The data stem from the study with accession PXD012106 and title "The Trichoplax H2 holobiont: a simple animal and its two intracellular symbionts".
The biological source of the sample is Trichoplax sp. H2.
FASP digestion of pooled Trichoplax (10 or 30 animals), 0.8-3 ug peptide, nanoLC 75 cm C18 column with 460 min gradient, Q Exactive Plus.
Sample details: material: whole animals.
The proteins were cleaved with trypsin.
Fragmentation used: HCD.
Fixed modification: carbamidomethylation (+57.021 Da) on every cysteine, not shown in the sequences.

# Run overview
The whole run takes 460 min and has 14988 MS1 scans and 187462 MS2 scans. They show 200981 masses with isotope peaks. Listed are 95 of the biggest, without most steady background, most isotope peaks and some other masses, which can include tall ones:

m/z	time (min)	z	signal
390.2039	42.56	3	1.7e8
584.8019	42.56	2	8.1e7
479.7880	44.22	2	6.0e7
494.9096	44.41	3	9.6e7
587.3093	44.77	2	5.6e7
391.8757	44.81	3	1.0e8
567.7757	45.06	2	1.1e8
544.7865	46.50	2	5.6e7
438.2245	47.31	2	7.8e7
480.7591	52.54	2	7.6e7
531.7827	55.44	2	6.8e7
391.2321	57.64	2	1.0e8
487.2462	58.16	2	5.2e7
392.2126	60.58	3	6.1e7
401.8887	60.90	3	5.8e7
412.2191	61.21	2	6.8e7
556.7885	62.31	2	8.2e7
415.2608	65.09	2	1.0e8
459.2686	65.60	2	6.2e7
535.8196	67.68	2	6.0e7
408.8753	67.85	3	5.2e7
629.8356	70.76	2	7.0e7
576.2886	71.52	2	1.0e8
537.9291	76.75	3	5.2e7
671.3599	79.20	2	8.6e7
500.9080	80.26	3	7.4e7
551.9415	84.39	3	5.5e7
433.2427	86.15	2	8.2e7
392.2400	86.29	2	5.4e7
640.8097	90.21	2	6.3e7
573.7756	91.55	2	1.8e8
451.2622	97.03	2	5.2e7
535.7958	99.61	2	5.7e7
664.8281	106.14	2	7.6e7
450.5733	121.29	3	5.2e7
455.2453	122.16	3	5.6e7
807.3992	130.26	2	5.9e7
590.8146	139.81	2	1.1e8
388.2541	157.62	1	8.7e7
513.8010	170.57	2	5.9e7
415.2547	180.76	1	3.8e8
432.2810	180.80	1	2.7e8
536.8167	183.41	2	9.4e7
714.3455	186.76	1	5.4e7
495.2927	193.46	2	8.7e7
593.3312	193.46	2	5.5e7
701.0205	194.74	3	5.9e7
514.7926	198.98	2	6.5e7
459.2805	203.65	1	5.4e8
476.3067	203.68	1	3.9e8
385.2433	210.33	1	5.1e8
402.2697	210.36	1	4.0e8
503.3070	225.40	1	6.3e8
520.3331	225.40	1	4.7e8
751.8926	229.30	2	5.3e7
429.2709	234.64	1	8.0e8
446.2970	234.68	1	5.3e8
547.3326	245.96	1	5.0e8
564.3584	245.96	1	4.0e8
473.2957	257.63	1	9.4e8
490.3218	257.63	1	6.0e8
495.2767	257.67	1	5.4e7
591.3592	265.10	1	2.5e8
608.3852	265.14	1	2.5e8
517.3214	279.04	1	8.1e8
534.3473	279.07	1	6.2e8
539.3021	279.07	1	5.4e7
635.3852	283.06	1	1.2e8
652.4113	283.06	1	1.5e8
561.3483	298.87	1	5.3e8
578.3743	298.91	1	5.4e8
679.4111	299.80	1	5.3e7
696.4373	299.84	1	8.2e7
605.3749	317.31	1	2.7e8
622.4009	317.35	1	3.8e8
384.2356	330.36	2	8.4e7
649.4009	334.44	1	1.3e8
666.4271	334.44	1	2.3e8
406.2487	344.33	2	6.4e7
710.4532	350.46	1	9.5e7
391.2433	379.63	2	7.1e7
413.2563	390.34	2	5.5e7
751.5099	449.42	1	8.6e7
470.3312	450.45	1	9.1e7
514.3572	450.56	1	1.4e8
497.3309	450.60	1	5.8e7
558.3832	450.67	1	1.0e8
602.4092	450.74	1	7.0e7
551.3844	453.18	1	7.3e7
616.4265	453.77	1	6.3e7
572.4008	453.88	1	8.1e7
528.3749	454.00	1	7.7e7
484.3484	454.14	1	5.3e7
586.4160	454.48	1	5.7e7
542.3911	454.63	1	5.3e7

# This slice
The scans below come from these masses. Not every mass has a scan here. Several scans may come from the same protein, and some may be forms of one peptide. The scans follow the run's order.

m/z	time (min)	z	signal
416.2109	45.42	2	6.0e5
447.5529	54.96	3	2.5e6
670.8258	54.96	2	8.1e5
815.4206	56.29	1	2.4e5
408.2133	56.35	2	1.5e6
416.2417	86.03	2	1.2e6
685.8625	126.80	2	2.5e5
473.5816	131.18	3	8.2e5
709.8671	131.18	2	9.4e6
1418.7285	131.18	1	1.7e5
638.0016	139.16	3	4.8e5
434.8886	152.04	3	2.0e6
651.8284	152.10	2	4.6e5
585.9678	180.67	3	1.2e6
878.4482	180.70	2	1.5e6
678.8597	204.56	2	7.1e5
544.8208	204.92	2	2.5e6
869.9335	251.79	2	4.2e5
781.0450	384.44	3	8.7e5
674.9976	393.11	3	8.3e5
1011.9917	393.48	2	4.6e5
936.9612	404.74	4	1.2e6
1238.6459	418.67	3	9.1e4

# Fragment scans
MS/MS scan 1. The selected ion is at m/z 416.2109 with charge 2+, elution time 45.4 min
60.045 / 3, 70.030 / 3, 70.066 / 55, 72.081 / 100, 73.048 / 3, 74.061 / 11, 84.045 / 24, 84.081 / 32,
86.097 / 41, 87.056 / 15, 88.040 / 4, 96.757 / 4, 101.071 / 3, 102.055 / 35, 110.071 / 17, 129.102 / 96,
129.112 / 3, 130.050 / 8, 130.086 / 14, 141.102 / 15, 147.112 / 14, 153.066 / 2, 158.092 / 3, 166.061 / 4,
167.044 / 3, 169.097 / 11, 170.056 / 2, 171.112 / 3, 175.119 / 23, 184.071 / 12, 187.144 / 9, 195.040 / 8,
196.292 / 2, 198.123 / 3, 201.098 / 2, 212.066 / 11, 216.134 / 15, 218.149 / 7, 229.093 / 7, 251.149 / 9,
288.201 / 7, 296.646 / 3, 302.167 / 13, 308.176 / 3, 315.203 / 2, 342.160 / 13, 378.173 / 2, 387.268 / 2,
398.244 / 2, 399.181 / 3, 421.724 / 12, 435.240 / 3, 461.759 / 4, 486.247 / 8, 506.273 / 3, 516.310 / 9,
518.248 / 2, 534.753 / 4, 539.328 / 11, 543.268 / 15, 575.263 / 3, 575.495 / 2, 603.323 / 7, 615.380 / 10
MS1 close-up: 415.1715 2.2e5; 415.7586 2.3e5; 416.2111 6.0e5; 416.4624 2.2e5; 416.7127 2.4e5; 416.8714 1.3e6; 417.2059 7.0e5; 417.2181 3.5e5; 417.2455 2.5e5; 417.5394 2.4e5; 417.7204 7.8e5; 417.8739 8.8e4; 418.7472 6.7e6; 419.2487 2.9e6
Proposed sequence: NNPAM[+15.9949]LR [99%]
Labelled peaks: y1 at 175.119 | y2 at 288.201 | y3 at 435.240 | y4 at 506.273 | y5 at 603.323 | y5(2+) at 302.167 | b2 at 229.093 | y1-17 at 158.092 | y5-64 at 539.328 | b2-17 at 212.066 | a1 at 87.056 | a2 at 201.098 | Imm-P at 70.066 | Imm-L/I at 86.097 | Imm-R at 129.112

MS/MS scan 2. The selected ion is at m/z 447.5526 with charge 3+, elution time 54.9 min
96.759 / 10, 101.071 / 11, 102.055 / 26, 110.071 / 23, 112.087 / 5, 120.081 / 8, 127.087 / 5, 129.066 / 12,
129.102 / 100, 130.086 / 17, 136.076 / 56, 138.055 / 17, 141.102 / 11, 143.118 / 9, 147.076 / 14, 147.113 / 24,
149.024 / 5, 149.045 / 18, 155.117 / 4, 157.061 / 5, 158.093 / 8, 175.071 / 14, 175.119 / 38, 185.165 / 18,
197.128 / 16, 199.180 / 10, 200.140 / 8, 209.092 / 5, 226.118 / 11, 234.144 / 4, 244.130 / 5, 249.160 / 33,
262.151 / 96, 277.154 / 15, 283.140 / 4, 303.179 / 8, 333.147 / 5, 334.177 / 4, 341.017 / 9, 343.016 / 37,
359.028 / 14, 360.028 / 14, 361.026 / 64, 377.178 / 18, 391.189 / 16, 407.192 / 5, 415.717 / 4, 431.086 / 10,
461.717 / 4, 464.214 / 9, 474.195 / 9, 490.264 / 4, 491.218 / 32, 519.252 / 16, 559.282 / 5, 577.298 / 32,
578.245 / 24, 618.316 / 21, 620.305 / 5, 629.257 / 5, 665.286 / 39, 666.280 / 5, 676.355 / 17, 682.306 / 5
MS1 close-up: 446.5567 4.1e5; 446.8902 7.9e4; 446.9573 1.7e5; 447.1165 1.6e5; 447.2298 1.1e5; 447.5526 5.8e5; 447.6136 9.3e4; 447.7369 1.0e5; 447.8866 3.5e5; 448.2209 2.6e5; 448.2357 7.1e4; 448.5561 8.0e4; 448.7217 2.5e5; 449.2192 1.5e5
Proposed sequence: DKYIGVSSNDSR [98%]
Labelled peaks: y1 at 175.119 | y2 at 262.151 | y3 at 377.178 | y4 at 491.218 | y5 at 578.245 | y6 at 665.286 | y6(2+) at 333.147 | b2 at 244.130 | b3 at 407.192 | b5 at 577.298 | b6 at 676.355 | y1-17 at 158.093 | y4-17 at 474.195 | b2-18 at 226.118 | b5-18 at 559.282 | int YIG at 334.177 | Imm-R-17 at 112.087 | Imm-Y at 136.076

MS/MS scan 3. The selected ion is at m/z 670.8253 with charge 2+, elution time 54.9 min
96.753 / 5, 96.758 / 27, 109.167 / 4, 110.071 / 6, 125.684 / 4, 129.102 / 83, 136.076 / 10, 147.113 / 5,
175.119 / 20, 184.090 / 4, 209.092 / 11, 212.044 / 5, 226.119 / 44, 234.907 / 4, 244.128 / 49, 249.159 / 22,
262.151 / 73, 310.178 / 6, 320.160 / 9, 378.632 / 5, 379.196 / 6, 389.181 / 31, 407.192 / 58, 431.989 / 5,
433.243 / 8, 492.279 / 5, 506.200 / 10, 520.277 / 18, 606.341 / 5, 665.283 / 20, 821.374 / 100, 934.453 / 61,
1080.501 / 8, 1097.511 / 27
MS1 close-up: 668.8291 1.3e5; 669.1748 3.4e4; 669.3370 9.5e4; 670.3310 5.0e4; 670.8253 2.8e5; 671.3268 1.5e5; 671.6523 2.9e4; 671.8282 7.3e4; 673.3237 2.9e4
Same neutral mass as scan 2, in a different charge state and at about the same time. The peaks in common include scan 2's b2, b3, y1, y2 and y6.
Proposed sequence: DKYIGVSSNDSR [99%]
Labelled peaks: y1 at 175.119 | y2 at 262.151 | y6 at 665.283 | y8 at 821.374 | y9 at 934.453 | y10 at 1097.511 | b2 at 244.128 | b3 at 407.192 | b4 at 520.277 | y10-17 at 1080.501 | b2-18 at 226.119 | b3-18 at 389.181 | a3 at 379.196 | a4 at 492.279 | int YIGV at 433.243 | Imm-Y at 136.076

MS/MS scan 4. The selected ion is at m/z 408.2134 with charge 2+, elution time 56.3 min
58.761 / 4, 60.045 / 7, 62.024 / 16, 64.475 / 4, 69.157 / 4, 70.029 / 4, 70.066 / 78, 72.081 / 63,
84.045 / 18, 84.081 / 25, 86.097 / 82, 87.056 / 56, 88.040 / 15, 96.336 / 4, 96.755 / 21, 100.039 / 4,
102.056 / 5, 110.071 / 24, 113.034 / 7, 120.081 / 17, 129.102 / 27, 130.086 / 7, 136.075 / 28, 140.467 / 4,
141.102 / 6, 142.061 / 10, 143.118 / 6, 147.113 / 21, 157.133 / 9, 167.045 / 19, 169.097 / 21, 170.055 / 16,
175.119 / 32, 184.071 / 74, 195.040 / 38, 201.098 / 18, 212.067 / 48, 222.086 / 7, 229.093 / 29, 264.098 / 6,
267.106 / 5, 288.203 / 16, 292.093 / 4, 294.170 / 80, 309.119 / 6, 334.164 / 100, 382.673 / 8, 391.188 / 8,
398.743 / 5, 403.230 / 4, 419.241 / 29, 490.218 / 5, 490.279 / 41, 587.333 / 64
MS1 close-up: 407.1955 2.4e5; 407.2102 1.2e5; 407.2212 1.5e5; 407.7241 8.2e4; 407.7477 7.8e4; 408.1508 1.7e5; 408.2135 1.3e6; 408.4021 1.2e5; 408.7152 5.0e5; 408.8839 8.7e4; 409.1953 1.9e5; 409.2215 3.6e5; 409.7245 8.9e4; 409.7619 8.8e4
Compared with scan 1, this peptide measures about 16.00 Da lighter. Shared peaks include scan 1's b2, y1 and y2. Moved by the same mass, divided by the ion's charge: scan 1's y3 to 419.241, y4 to 490.279, y5 to 587.333, y5(2+) to 294.170.
Proposed sequence: NNPAMLR [99%]
Labelled peaks: y1 at 175.119 | y2 at 288.203 | y3 at 419.241 | y4 at 490.279 | y5 at 587.333 | y5(2+) at 294.170 | b2 at 229.093 | b2-17 at 212.067 | b3-17 at 309.119 | a1 at 87.056 | a2 at 201.098 | int PA-28 at 141.102 | int PA at 169.097 | Imm-P at 70.066 | Imm-L/I at 86.097

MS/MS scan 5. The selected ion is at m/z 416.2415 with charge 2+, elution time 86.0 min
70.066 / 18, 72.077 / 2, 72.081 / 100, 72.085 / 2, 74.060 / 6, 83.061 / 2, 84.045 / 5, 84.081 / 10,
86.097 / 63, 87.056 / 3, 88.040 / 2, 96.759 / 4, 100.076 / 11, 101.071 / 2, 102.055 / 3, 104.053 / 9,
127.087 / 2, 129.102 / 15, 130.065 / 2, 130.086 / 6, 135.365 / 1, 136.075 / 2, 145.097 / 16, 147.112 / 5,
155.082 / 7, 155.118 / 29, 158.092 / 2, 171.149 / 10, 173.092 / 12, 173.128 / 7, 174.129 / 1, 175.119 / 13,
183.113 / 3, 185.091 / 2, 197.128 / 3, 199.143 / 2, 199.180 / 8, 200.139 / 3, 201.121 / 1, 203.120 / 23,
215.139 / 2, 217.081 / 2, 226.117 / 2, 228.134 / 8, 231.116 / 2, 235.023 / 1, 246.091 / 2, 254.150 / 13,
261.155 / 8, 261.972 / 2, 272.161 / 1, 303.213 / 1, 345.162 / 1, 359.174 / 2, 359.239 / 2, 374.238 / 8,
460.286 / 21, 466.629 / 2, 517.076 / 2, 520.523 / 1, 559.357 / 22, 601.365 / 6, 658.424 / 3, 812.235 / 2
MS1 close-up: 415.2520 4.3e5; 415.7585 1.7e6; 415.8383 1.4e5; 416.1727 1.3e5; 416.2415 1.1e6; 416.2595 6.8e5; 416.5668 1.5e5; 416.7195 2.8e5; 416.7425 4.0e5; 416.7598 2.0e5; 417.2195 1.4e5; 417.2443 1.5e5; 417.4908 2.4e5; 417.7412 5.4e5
Proposed sequence: VMNIINK [95%]
Labelled peaks: y1 at 147.112 | y2 at 261.155 | y3 at 374.238 | y5 at 601.365 | b2 at 231.116 | b3 at 345.162 | y1-18 at 129.102 | y1-17 at 130.086 | a2 at 203.120 | int NI-28 at 200.139 | int NI at 228.134 | int MN at 246.091 | int MNI at 359.174 | Imm-V at 72.081 | Imm-K-17 at 84.081 | Imm-L/I at 86.097 | Imm-N at 87.056 | Imm-M at 104.053
Apparently also in the isolation window: ATVVTLAR/2 at m/z 415.76, with b2 at 173.092 | y1 at 175.119 | b3 at 272.161 | y3 at 359.239 | y4 at 460.286 | y5 at 559.357 | y6 at 658.424

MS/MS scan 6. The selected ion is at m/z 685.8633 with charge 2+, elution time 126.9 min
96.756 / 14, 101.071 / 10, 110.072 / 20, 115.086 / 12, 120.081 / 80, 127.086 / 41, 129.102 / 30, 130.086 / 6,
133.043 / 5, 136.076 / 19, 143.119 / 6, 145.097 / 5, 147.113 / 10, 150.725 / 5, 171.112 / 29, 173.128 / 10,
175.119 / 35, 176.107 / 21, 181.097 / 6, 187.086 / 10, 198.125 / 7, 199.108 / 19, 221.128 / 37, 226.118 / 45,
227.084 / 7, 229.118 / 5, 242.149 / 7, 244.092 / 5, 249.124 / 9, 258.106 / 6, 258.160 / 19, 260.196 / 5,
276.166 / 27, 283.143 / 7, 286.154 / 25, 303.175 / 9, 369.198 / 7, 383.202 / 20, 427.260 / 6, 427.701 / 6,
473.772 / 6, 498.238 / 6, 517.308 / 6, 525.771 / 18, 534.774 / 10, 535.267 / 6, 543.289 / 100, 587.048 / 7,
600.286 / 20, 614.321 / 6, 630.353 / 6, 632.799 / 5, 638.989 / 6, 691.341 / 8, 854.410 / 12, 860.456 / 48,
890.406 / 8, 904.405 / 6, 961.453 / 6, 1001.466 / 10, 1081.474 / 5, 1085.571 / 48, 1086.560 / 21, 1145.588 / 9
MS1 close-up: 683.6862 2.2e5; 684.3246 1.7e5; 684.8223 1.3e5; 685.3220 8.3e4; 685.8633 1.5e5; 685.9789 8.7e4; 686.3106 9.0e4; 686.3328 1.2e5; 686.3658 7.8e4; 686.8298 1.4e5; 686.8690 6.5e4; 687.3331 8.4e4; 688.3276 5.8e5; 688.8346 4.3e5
Proposed sequence: VWPQGTGQLTQR [99%]
Labelled peaks: y1 at 175.119 | y2 at 303.175 | y4 at 517.308 | y8 at 860.456 | y10 at 1085.571 | y10(2+) at 543.289 | b2 at 286.154 | b3 at 383.202 | b8 at 854.410 | y10-17(2+) at 534.774 | a2 at 258.160 | Imm-Q at 101.071

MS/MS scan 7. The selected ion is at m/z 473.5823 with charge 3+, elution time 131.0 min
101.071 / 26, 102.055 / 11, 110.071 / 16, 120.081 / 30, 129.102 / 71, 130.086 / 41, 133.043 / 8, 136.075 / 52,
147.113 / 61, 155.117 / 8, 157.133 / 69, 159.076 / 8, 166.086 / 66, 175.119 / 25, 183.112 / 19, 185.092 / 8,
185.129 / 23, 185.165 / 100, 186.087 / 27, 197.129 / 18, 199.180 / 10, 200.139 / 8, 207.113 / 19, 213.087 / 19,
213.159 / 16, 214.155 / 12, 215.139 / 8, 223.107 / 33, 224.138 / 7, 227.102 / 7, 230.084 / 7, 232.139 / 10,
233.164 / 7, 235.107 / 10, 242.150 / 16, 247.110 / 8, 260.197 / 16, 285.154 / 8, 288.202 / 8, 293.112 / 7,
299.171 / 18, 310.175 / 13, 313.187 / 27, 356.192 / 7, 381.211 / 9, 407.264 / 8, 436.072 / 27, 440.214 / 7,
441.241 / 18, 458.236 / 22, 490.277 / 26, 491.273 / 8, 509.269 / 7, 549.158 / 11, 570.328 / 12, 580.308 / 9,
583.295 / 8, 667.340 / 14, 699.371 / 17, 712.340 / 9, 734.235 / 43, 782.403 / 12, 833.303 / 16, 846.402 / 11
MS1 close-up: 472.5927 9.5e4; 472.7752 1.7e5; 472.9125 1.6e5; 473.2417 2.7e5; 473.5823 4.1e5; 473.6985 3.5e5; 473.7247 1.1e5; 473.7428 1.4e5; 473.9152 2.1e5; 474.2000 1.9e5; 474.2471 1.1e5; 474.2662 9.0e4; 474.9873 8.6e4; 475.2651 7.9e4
Proposed sequence: AIQLNPDSAQAYK [99%]
Labelled peaks: y1 at 147.113 | y2 at 310.175 | y3 at 381.211 | y4 at 509.269 | y5 at 580.308 | y6 at 667.340 | y8(2+) at 440.214 | b2 at 185.129 | b3 at 313.187 | y1-18 at 129.102 | y1-17 at 130.086 | a2 at 157.133 | int QLN at 356.192 | Imm-Q at 101.071 | Imm-Y at 136.075

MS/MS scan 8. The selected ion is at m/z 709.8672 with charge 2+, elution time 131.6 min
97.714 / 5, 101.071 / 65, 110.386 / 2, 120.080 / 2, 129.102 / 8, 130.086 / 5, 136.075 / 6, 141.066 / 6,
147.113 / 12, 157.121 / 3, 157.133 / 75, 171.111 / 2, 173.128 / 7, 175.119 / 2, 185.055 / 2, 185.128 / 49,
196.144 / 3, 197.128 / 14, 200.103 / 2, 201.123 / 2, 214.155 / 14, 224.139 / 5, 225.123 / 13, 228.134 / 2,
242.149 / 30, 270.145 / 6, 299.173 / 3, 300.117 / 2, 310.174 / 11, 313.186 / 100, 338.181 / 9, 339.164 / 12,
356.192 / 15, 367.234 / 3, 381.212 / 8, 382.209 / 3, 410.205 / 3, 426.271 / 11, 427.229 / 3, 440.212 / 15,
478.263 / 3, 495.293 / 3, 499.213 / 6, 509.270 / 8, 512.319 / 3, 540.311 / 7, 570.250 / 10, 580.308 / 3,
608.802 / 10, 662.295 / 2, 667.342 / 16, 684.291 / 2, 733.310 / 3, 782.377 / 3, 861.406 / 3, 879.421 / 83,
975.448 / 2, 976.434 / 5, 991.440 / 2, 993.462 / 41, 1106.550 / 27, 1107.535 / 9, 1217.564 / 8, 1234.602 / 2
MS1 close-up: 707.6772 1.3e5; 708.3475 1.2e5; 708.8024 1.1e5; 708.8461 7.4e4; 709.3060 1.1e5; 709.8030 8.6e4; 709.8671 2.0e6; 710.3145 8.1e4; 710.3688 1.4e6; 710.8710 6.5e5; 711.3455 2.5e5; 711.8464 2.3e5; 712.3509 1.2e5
Same neutral mass as scan 7, in a different charge state. The peaks in common include scan 7's b3, y1, y2, y3, y4, y5, y6 and y8(2+).
Proposed sequence: AIQLNPDSAQAYK [99%]
Labelled peaks: y1 at 147.113 | y2 at 310.174 | y3 at 381.212 | y4 at 509.270 | y5 at 580.308 | y6 at 667.342 | y7 at 782.377 | y8 at 879.421 | y8(2+) at 440.212 | y9 at 993.462 | y10 at 1106.550 | y11 at 1234.602 | b2 at 185.128 | b3 at 313.186 | b4 at 426.271 | b5 at 540.311 | y1-18 at 129.102 | y1-17 at 130.086 | y8-18 at 861.406 | y9-18 at 975.448 | y9-17 at 976.434 | y11-17 at 1217.564 | y11-18(2+) at 608.802 | a2 at 157.133 | a5 at 512.319 | int AQ at 200.103 | int IQ-28 at 214.155 | int LN at 228.134 | int IQ at 242.149 | int PDS at 300.117 | int QLN at 356.192 | int PDSAQ at 499.213 | int PDSAQA at 570.250 | Imm-Q at 101.071 | Imm-Y at 136.075

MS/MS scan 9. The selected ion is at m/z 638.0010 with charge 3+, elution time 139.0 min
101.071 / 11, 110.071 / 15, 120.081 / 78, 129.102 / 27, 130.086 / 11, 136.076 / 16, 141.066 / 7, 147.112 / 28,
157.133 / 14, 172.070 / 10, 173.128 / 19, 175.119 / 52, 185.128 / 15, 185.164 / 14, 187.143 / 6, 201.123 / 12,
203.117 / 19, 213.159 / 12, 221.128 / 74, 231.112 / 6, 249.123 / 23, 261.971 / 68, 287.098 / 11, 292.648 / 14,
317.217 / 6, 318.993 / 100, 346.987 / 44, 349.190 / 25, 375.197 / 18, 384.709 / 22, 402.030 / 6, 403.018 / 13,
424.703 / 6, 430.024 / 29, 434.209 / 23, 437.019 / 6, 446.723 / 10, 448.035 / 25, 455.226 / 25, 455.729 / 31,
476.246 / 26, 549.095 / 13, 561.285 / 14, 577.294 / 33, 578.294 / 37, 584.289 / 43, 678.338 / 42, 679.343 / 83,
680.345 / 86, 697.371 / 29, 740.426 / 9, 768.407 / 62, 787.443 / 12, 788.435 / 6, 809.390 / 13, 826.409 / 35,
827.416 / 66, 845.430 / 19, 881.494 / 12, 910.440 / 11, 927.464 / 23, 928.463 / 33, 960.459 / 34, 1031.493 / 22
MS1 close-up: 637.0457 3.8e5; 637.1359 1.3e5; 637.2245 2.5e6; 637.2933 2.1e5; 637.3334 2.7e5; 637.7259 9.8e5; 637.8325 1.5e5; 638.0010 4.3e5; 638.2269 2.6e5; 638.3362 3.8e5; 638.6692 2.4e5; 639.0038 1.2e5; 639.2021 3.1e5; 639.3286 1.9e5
Proposed sequence: RQNANIALADGNIDEGIK [99%]
Labelled peaks: y1 at 147.112 | y3 at 317.217 | y5 at 561.285 | y8 at 845.430 | y9 at 960.459 | y10 at 1031.493 | b5 at 584.289 | b5(2+) at 292.648 | b6 at 697.371 | b6(2+) at 349.190 | b7 at 768.407 | b7(2+) at 384.709 | b8 at 881.494 | y1-18 at 129.102 | y1-17 at 130.086 | y8-18 at 827.416 | b6-17 at 680.345 | int DGN at 287.098 | Imm-Q at 101.071

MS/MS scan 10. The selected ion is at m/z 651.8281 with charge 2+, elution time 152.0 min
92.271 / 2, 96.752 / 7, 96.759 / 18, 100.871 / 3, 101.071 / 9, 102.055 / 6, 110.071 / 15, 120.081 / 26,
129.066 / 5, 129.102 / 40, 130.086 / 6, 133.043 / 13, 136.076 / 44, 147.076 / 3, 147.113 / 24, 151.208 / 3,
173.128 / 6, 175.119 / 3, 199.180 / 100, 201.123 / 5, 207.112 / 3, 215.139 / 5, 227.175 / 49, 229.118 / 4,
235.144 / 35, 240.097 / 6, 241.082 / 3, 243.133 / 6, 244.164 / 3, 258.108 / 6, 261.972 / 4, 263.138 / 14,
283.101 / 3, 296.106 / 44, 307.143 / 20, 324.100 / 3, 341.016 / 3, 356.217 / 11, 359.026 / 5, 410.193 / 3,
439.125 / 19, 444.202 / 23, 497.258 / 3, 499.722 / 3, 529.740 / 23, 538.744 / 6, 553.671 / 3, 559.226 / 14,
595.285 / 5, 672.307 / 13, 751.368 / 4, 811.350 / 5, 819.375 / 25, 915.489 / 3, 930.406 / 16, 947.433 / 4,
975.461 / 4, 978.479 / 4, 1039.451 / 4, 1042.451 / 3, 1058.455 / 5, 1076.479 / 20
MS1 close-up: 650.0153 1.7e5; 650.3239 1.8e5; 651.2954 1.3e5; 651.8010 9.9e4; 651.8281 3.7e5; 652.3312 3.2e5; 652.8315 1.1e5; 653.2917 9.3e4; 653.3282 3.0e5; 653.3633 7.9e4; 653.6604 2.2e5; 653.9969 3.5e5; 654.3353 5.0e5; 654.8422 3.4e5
Proposed sequence: LLEQFIDHCK [99%]
Labelled peaks: y1 at 147.113 | y2 at 307.143 | y3 at 444.202 | y4 at 559.226 | y5 at 672.307 | y6 at 819.375 | y6(2+) at 410.193 | y7 at 947.433 | y8 at 1076.479 | y8(2+) at 538.744 | y9(2+) at 595.285 | b2 at 227.175 | b3 at 356.217 | y1-18 at 129.102 | y1-17 at 130.086 | y7-17 at 930.406 | y8-18(2+) at 529.740 | a2 at 199.180 | int ID-28 at 201.123 | int LE-28 at 215.139 | int ID at 229.118 | int EQ-18 at 240.097 | int LE at 243.133 | int EQ at 258.108 | Imm-Q at 101.071 | Imm-E at 102.055 | Imm-H at 110.071 | Imm-F at 120.081 | Imm-C(cam) at 133.043

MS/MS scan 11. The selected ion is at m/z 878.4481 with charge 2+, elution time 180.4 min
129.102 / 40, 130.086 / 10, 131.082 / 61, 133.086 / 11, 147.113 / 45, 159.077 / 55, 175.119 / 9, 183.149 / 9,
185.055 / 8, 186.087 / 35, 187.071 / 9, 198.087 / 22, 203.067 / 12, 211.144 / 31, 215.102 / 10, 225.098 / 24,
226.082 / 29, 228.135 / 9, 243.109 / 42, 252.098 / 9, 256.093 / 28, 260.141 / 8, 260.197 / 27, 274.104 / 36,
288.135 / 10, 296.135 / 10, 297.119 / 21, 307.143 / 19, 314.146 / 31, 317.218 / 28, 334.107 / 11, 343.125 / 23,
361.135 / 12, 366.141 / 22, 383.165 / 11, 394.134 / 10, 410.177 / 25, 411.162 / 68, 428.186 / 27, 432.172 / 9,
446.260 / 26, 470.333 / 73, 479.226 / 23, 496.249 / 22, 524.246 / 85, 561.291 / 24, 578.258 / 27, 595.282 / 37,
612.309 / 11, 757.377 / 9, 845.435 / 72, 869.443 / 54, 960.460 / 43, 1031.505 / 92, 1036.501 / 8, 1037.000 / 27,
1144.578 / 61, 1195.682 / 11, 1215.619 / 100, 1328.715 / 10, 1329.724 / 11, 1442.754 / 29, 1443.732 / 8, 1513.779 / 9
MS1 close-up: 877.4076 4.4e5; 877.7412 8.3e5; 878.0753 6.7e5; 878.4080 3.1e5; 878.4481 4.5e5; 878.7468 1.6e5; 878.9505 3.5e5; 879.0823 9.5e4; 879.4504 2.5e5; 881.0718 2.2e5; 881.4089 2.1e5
Against scan 9, the neutral mass is about 156.10 Da lighter. The peaks in common include that scan's y1, y3, y5, y8, y9 and y10. Shifted by that mass: scan 9's b5 to 428.186 (b4 here), b7 to 612.309 (b6 here).
Proposed sequence: QNANIALADGNIDEGIK [99%]
Labelled peaks: y1 at 147.113 | y2 at 260.197 | y3 at 317.218 | y4 at 446.260 | y5 at 561.291 | y8 at 845.435 | y9 at 960.460 | y10 at 1031.505 | y11 at 1144.578 | y12 at 1215.619 | y13 at 1328.715 | y14 at 1442.754 | y15 at 1513.779 | b2 at 243.109 | b3 at 314.146 | b4 at 428.186 | b6 at 612.309 | y1-18 at 129.102 | y1-17 at 130.086 | b2-18 at 225.098 | b2-17 at 226.082 | b3-18 at 296.135 | b3-17 at 297.119 | b4-18 at 410.177 | b4-17 at 411.162 | b5-17 at 524.246 | b6-17 at 595.282 | parent-18(2+) at 869.443 | int NA at 186.087 | int AD at 187.071 | int NI at 228.135 | y13 isotope at 1329.724
Apparently also in the isolation window: SADSAQGGNEQEEEKAEEEAAPLIK/3 at m/z 877.41, with b2 at 159.077 | b3 at 274.104 | b4 at 361.135 | b5 at 432.172 | y4 at 470.333

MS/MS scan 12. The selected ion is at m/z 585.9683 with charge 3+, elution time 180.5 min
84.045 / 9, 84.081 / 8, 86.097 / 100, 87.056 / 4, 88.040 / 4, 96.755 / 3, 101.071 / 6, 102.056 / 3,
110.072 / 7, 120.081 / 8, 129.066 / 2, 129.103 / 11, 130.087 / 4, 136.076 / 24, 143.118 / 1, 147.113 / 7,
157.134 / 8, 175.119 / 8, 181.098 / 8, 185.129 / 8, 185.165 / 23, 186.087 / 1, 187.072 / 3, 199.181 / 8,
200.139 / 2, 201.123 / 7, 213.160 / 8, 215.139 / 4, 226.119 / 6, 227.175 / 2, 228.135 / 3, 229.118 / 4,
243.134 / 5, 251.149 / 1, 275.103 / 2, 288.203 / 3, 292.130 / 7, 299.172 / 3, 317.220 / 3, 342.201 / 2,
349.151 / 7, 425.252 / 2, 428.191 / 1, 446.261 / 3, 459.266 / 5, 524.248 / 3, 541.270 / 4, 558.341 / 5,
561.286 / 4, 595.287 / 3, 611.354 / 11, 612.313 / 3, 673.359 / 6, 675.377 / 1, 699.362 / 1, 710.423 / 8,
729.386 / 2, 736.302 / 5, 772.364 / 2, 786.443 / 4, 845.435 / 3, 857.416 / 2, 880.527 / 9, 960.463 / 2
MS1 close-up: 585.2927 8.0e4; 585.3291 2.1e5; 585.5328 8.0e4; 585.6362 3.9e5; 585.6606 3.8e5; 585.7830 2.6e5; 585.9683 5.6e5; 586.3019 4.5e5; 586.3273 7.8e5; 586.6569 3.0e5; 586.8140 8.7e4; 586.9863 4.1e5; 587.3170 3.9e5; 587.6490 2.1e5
The same neutral mass as scan 11, in a different charge state and at about the same time. Shared peaks include that scan's b4, b6, y1, y3, y4, y5, y8 and y9.
Proposed sequence: QNANIALADGNIDEGIK [99%]
Labelled peaks: y1 at 147.113 | y3 at 317.220 | y4 at 446.261 | y5 at 561.286 | y8 at 845.435 | y9 at 960.463 | b4 at 428.191 | b5 at 541.270 | b6 at 612.313 | y1-18 at 129.103 | y1-17 at 130.087 | b5-17 at 524.248 | b6-17 at 595.287 | a1 at 101.071 | int ANI at 299.172 | Imm-E-18 at 84.045 | Imm-K-17 at 84.081 | Imm-L/I at 86.097 | Imm-N at 87.056 | Imm-D at 88.040 | Imm-E at 102.056

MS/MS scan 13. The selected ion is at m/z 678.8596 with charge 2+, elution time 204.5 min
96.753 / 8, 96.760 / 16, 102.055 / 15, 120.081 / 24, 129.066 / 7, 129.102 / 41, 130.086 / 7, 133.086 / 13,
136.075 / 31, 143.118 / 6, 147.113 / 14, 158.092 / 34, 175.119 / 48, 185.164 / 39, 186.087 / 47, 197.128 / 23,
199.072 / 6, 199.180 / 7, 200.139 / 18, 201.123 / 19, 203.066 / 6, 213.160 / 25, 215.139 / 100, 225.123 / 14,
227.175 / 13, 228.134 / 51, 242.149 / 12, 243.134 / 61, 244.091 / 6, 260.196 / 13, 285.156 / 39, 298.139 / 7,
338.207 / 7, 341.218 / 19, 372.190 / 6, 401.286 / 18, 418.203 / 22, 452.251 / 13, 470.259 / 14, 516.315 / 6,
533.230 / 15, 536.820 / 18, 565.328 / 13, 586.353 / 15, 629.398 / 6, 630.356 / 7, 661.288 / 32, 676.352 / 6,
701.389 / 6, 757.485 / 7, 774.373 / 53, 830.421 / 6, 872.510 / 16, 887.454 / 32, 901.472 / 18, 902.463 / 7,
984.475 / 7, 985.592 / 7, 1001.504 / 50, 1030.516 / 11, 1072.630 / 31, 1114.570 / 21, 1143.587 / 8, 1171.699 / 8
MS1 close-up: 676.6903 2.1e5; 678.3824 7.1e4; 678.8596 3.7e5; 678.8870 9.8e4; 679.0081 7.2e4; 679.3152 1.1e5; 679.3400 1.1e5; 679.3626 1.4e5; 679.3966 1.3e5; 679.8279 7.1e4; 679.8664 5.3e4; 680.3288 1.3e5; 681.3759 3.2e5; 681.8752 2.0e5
Proposed sequence: EIINLLQDNER [99%]
Labelled peaks: y1 at 175.119 | y3 at 418.203 | y4 at 533.230 | y5 at 661.288 | y6 at 774.373 | y7 at 887.454 | y8 at 1001.504 | b2 at 243.134 | b4 at 470.259 | y1-17 at 158.092 | y8-17 at 984.475 | b2-18 at 225.123 | b3-18 at 338.207 | b4-18 at 452.251 | b5-18 at 565.328 | a1 at 102.055 | a2 at 215.139 | int II-28 at 199.180 | int IN-28 at 200.139 | int II at 227.175 | int IN at 228.134 | int LQ at 242.149 | int QD at 244.091 | int IIN at 341.218
Apparently also in the isolation window: NAVSLDKLDLLR/2 at m/z 678.90, with b2 at 186.087 | b3 at 285.156 | b4 at 372.190 | y3 at 401.286 | y4 at 516.315 | y5 at 629.398 | y6 at 757.485 | y9 at 1072.630 | y10 at 1171.699

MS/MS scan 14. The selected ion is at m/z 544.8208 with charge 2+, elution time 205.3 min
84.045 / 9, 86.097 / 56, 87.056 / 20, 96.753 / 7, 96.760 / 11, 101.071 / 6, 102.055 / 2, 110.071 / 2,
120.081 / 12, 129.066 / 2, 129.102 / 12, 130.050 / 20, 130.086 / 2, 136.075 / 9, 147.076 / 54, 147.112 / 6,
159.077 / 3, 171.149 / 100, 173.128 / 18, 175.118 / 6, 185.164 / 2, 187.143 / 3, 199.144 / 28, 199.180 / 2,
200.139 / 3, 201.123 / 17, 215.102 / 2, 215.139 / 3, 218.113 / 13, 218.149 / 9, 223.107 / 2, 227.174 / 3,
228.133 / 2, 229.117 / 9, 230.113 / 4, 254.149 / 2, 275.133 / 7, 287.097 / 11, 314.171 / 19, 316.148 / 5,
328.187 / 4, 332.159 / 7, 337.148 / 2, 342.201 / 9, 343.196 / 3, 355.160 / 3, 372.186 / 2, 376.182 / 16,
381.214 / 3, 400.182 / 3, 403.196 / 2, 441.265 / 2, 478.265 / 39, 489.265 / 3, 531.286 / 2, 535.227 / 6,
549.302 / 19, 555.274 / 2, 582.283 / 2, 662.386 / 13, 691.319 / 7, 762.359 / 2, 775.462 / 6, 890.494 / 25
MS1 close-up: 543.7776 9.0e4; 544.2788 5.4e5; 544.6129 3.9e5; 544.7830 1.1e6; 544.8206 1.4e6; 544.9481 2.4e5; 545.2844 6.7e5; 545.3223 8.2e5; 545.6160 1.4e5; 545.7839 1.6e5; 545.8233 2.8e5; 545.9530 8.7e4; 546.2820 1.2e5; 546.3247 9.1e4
Proposed sequence: none found

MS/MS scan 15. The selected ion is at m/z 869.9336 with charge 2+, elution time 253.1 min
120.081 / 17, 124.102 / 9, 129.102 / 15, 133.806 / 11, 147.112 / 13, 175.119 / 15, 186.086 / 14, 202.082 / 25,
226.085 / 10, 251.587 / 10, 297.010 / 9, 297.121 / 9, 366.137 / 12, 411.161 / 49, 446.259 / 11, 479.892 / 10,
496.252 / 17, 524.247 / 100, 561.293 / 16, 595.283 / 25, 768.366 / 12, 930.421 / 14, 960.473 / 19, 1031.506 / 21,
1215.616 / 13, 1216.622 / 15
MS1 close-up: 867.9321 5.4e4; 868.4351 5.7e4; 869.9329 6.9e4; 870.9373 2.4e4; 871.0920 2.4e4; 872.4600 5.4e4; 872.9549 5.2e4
Relative to scan 11, the neutral mass is about 17.03 Da lighter. The peaks in common include that scan's y1, y4, y5, y9, y10 and y12. Shifted by that mass: that scan's b2 to 226.085, b3 to 297.121, b4 to 411.161, b6 to 595.283.
Proposed sequence: [-17.0265]-QNANIALADGNIDEGIK [99%]
Labelled peaks: y1 at 147.112 | y4 at 446.259 | y5 at 561.293 | y9 at 960.473 | y10 at 1031.506 | y12 at 1215.616 | b2 at 226.085 | b3 at 297.121 | b4 at 411.161 | b5 at 524.247 | b6 at 595.283 | y1-18 at 129.102 | a5 at 496.252 | int NA at 186.086 | y12 isotope at 1216.622

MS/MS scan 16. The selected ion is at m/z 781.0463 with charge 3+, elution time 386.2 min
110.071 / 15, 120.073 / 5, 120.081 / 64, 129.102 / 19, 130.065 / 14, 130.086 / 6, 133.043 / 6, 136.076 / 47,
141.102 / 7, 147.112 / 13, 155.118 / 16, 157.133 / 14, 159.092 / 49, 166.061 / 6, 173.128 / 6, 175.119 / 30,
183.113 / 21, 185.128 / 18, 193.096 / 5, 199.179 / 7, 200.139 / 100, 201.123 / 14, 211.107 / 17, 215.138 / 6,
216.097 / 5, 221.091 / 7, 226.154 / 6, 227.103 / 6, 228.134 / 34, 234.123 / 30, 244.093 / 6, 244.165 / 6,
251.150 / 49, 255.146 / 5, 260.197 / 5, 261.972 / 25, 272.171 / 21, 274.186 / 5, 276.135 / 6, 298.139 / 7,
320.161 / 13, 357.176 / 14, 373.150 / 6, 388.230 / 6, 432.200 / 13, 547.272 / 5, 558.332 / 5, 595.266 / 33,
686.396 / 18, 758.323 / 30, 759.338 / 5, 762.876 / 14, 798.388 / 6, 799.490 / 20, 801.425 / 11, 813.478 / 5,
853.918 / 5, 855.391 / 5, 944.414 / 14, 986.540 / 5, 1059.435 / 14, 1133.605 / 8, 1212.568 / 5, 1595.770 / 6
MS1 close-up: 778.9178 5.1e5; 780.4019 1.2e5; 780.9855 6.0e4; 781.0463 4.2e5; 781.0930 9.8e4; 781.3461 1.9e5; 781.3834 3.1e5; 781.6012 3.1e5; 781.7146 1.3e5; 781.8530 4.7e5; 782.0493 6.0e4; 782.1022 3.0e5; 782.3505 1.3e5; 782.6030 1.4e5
Proposed sequence: NLENFQAFDEFGKDQGINVR [99%]
Labelled peaks: y1 at 175.119 | y2 at 274.186 | y3 at 388.230 | y5 at 558.332 | y6 at 686.396 | y7 at 801.425 | y9 at 986.540 | y10 at 1133.605 | y13(2+) at 762.876 | y14 at 1595.770 | y14(2+) at 798.388 | b2 at 228.134 | b3 at 357.176 | y15-17(2+) at 853.918 | b2-17 at 211.107 | a2 at 200.139 | Imm-F at 120.081

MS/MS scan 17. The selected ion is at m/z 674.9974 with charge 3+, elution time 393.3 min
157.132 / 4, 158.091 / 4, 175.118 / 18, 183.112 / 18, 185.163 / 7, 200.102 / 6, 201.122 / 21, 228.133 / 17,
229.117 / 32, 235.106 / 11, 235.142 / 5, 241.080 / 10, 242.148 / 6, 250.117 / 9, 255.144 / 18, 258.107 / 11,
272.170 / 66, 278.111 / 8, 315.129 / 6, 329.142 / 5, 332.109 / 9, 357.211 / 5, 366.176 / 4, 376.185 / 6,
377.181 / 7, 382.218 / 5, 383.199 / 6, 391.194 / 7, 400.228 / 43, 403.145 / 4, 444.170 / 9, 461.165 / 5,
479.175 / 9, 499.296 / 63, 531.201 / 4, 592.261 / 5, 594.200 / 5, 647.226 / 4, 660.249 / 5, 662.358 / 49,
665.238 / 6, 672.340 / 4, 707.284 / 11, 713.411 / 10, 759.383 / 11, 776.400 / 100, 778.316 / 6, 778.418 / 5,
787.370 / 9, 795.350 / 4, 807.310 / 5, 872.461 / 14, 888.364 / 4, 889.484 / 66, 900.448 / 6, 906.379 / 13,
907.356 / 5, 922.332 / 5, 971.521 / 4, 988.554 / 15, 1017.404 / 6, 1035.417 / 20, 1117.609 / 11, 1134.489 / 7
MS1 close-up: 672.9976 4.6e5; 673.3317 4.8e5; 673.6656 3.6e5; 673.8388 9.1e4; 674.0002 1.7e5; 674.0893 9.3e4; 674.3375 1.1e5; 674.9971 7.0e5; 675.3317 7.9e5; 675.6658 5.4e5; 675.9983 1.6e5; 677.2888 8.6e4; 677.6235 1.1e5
Proposed sequence: IDFSEDAQEVLNYVQPR [99%]
Labelled peaks: y1 at 175.118 | y2 at 272.170 | y3 at 400.228 | y4 at 499.296 | y5 at 662.358 | y6 at 776.400 | y7 at 889.484 | y8 at 988.554 | b2 at 229.117 | b3 at 376.185 | b5 at 592.261 | b6 at 707.284 | b7 at 778.316 | b8 at 906.379 | b9 at 1035.417 | b10 at 1134.489 | y1-17 at 158.091 | y2-17 at 255.144 | y3-18 at 382.218 | y3-17 at 383.199 | y7-17 at 872.461 | y8-17 at 971.521 | b8-18 at 888.364 | b9-18 at 1017.404 | a2 at 201.122 | int AQ at 200.102 | int LN at 228.133 | int FS at 235.106 | int NY-28 at 250.117 | int QE at 258.107 | int NY at 278.111 | int DAQ at 315.129 | int AQE at 329.142 | int SED at 332.109 | int NYV at 377.181 | int LNY at 391.194 | int SEDA at 403.145 | int EDAQ at 444.170 | int DFSE at 479.175

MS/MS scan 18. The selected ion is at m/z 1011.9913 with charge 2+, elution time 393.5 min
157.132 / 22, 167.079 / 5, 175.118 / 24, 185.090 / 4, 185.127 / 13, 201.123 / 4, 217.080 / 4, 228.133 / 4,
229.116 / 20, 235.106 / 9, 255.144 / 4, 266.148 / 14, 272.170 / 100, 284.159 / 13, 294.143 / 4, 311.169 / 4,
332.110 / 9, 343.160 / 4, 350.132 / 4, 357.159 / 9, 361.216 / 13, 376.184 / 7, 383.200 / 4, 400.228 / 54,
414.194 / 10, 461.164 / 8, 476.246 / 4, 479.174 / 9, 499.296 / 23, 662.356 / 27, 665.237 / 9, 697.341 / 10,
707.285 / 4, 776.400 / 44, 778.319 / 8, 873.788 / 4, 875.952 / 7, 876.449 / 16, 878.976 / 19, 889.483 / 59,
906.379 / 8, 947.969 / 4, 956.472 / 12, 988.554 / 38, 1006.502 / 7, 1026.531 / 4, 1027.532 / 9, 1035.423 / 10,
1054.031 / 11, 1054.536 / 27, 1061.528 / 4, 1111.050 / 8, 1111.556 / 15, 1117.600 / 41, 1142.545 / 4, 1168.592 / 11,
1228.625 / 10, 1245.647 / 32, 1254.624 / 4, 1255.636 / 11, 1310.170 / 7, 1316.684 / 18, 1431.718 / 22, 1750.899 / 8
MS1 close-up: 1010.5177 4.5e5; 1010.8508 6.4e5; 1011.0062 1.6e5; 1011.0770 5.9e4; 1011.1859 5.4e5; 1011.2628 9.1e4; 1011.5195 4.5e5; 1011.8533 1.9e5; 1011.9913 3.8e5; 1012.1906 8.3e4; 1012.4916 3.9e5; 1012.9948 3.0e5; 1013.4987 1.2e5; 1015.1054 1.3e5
The same neutral mass as scan 17, at another charge and at about the same time. The peaks in common include that scan's y1, y2, y3, y4, y5, y6, y7 and y8.
Proposed sequence: IDFSEDAQEVLNYVQPR [99%]
Labelled peaks: y1 at 175.118 | y2 at 272.170 | y3 at 400.228 | y4 at 499.296 | y5 at 662.356 | y6 at 776.400 | y7 at 889.483 | y8 at 988.554 | y9 at 1117.600 | y10 at 1245.647 | y11 at 1316.684 | y12 at 1431.718 | b2 at 229.116 | b3 at 376.184 | b6 at 707.285 | b7 at 778.319 | b8 at 906.379 | b9 at 1035.423 | y2-17 at 255.144 | y3-17 at 383.200 | y10-17 at 1228.625 | a2 at 201.123 | int SE at 217.080 | int LN at 228.133 | int FS at 235.106 | int DFS at 350.132 | int DFSE at 479.174
Apparently also in the isolation window: ALGGDPSVINPVCPADLVIDHSVQVDVSR/3 at m/z 1010.52, with b2 at 185.127 | y3 at 361.216 | b5 at 414.194 | y4 at 476.246 | y9 at 1026.531

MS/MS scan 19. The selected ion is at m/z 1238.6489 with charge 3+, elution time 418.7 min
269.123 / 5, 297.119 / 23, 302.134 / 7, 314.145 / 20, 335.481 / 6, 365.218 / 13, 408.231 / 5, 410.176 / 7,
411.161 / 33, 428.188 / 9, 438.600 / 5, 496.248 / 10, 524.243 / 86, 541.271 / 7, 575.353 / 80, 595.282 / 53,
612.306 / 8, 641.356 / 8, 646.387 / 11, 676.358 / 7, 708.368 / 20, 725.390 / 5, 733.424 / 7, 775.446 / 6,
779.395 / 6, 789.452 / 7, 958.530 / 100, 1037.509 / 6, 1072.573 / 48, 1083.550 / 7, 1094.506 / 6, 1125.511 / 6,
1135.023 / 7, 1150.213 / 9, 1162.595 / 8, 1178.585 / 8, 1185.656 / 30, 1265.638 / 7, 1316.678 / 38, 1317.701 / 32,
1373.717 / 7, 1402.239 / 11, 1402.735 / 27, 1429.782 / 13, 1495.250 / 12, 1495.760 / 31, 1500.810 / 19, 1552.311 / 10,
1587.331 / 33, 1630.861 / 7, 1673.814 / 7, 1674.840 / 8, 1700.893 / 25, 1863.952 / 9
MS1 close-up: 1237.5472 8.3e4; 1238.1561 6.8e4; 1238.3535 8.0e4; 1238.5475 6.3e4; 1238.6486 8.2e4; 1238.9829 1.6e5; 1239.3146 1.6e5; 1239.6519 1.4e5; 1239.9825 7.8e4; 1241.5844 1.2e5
Relative to scan 12, the neutral mass is about 1958.04 Da heavier. Shared peaks include scan 12's b4, b5 and b6.
Proposed sequence: QNANIALADGNIDEGIKLYAEAIMLNPQSAPLFAK [99%]
Labelled peaks: y3 at 365.218 | y5 at 575.353 | y6 at 646.387 | y7 at 733.424 | y9 at 958.530 | y10 at 1072.573 | y11 at 1185.656 | y12 at 1316.678 | y13 at 1429.782 | y14 at 1500.810 | y16 at 1700.893 | y17 at 1863.952 | y25(2+) at 1373.717 | y26(2+) at 1402.239 | y28(2+) at 1495.250 | y30(2+) at 1587.331 | b3 at 314.145 | b4 at 428.188 | b5 at 541.271 | b6 at 612.306 | b7 at 725.390 | b3-17 at 297.119 | b4-18 at 410.176 | b4-17 at 411.161 | b5-17 at 524.243 | b6-17 at 595.282 | b7-17 at 708.368 | b8-17 at 779.395 | b12-17 at 1178.585 | y26(2+) isotope at 1402.735 | y28(2+) isotope at 1495.760

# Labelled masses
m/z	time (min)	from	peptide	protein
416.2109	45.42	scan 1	NNPAM[+15.9949]LR	STI1 domain-containing protein (B3RY90)
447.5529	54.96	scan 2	DKYIGVSSNDSR	ENTH domain-containing protein (B3S2W7)
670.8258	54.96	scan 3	DKYIGVSSNDSR	ENTH domain-containing protein (B3S2W7)
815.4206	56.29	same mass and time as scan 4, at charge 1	NNPAMLR	STI1 domain-containing protein (B3RY90)
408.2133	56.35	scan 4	NNPAMLR	STI1 domain-containing protein (B3RY90)
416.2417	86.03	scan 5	VMNIINK	STI1 domain-containing protein (B3RY90)
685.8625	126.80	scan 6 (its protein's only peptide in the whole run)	VWPQGTGQLTQR	acid phosphatase (B3RSV4) (rests on one peptide)
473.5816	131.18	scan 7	AIQLNPDSAQAYK	STI1 domain-containing protein (B3RY90)
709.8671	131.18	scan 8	AIQLNPDSAQAYK	STI1 domain-containing protein (B3RY90)
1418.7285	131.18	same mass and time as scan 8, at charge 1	AIQLNPDSAQAYK	STI1 domain-containing protein (B3RY90)
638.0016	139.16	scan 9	RQNANIALADGNIDEGIK	STI1 domain-containing protein (B3RY90)
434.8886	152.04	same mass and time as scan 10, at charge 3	LLEQFIDHCK	STI1 domain-containing protein (B3RY90)
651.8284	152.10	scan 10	LLEQFIDHCK	STI1 domain-containing protein (B3RY90)
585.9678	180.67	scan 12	QNANIALADGNIDEGIK	STI1 domain-containing protein (B3RY90)
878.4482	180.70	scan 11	QNANIALADGNIDEGIK	STI1 domain-containing protein (B3RY90)
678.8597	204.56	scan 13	EIINLLQDNER	ENTH domain-containing protein (B3S2W7)
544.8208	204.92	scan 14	unlabelled	-
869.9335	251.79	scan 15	[-17.0265]-QNANIALADGNIDEGIK	STI1 domain-containing protein (B3RY90)
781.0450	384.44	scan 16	NLENFQAFDEFGKDQGINVR	ENTH domain-containing protein (B3S2W7)
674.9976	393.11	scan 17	IDFSEDAQEVLNYVQPR	STI1 domain-containing protein (B3RY90)
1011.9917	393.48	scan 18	IDFSEDAQEVLNYVQPR	STI1 domain-containing protein (B3RY90)
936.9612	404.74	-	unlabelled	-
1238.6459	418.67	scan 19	QNANIALADGNIDEGIKLYAEAIMLNPQSAPLFAK	STI1 domain-containing protein (B3RY90)

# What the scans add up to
- Scans 1, 4, 5, 7, 8, 9, 10, 11, 12, 15, 17, 18 and 19: 8 peptides of STI1 domain-containing protein (TRIADDRAFT_37729, B3RY90, Trichoplax adhaerens). These scans cover residues 10-26, 123-158, 179-191, 216-232 and 400-406 of its 415 residues.
- Scans 2, 3, 13 and 16: 3 peptides of ENTH domain-containing protein (TRIADDRAFT_28370, B3S2W7, Trichoplax adhaerens). These scans cover residues 94-113, 118-128 and 141-152 of its 175 residues.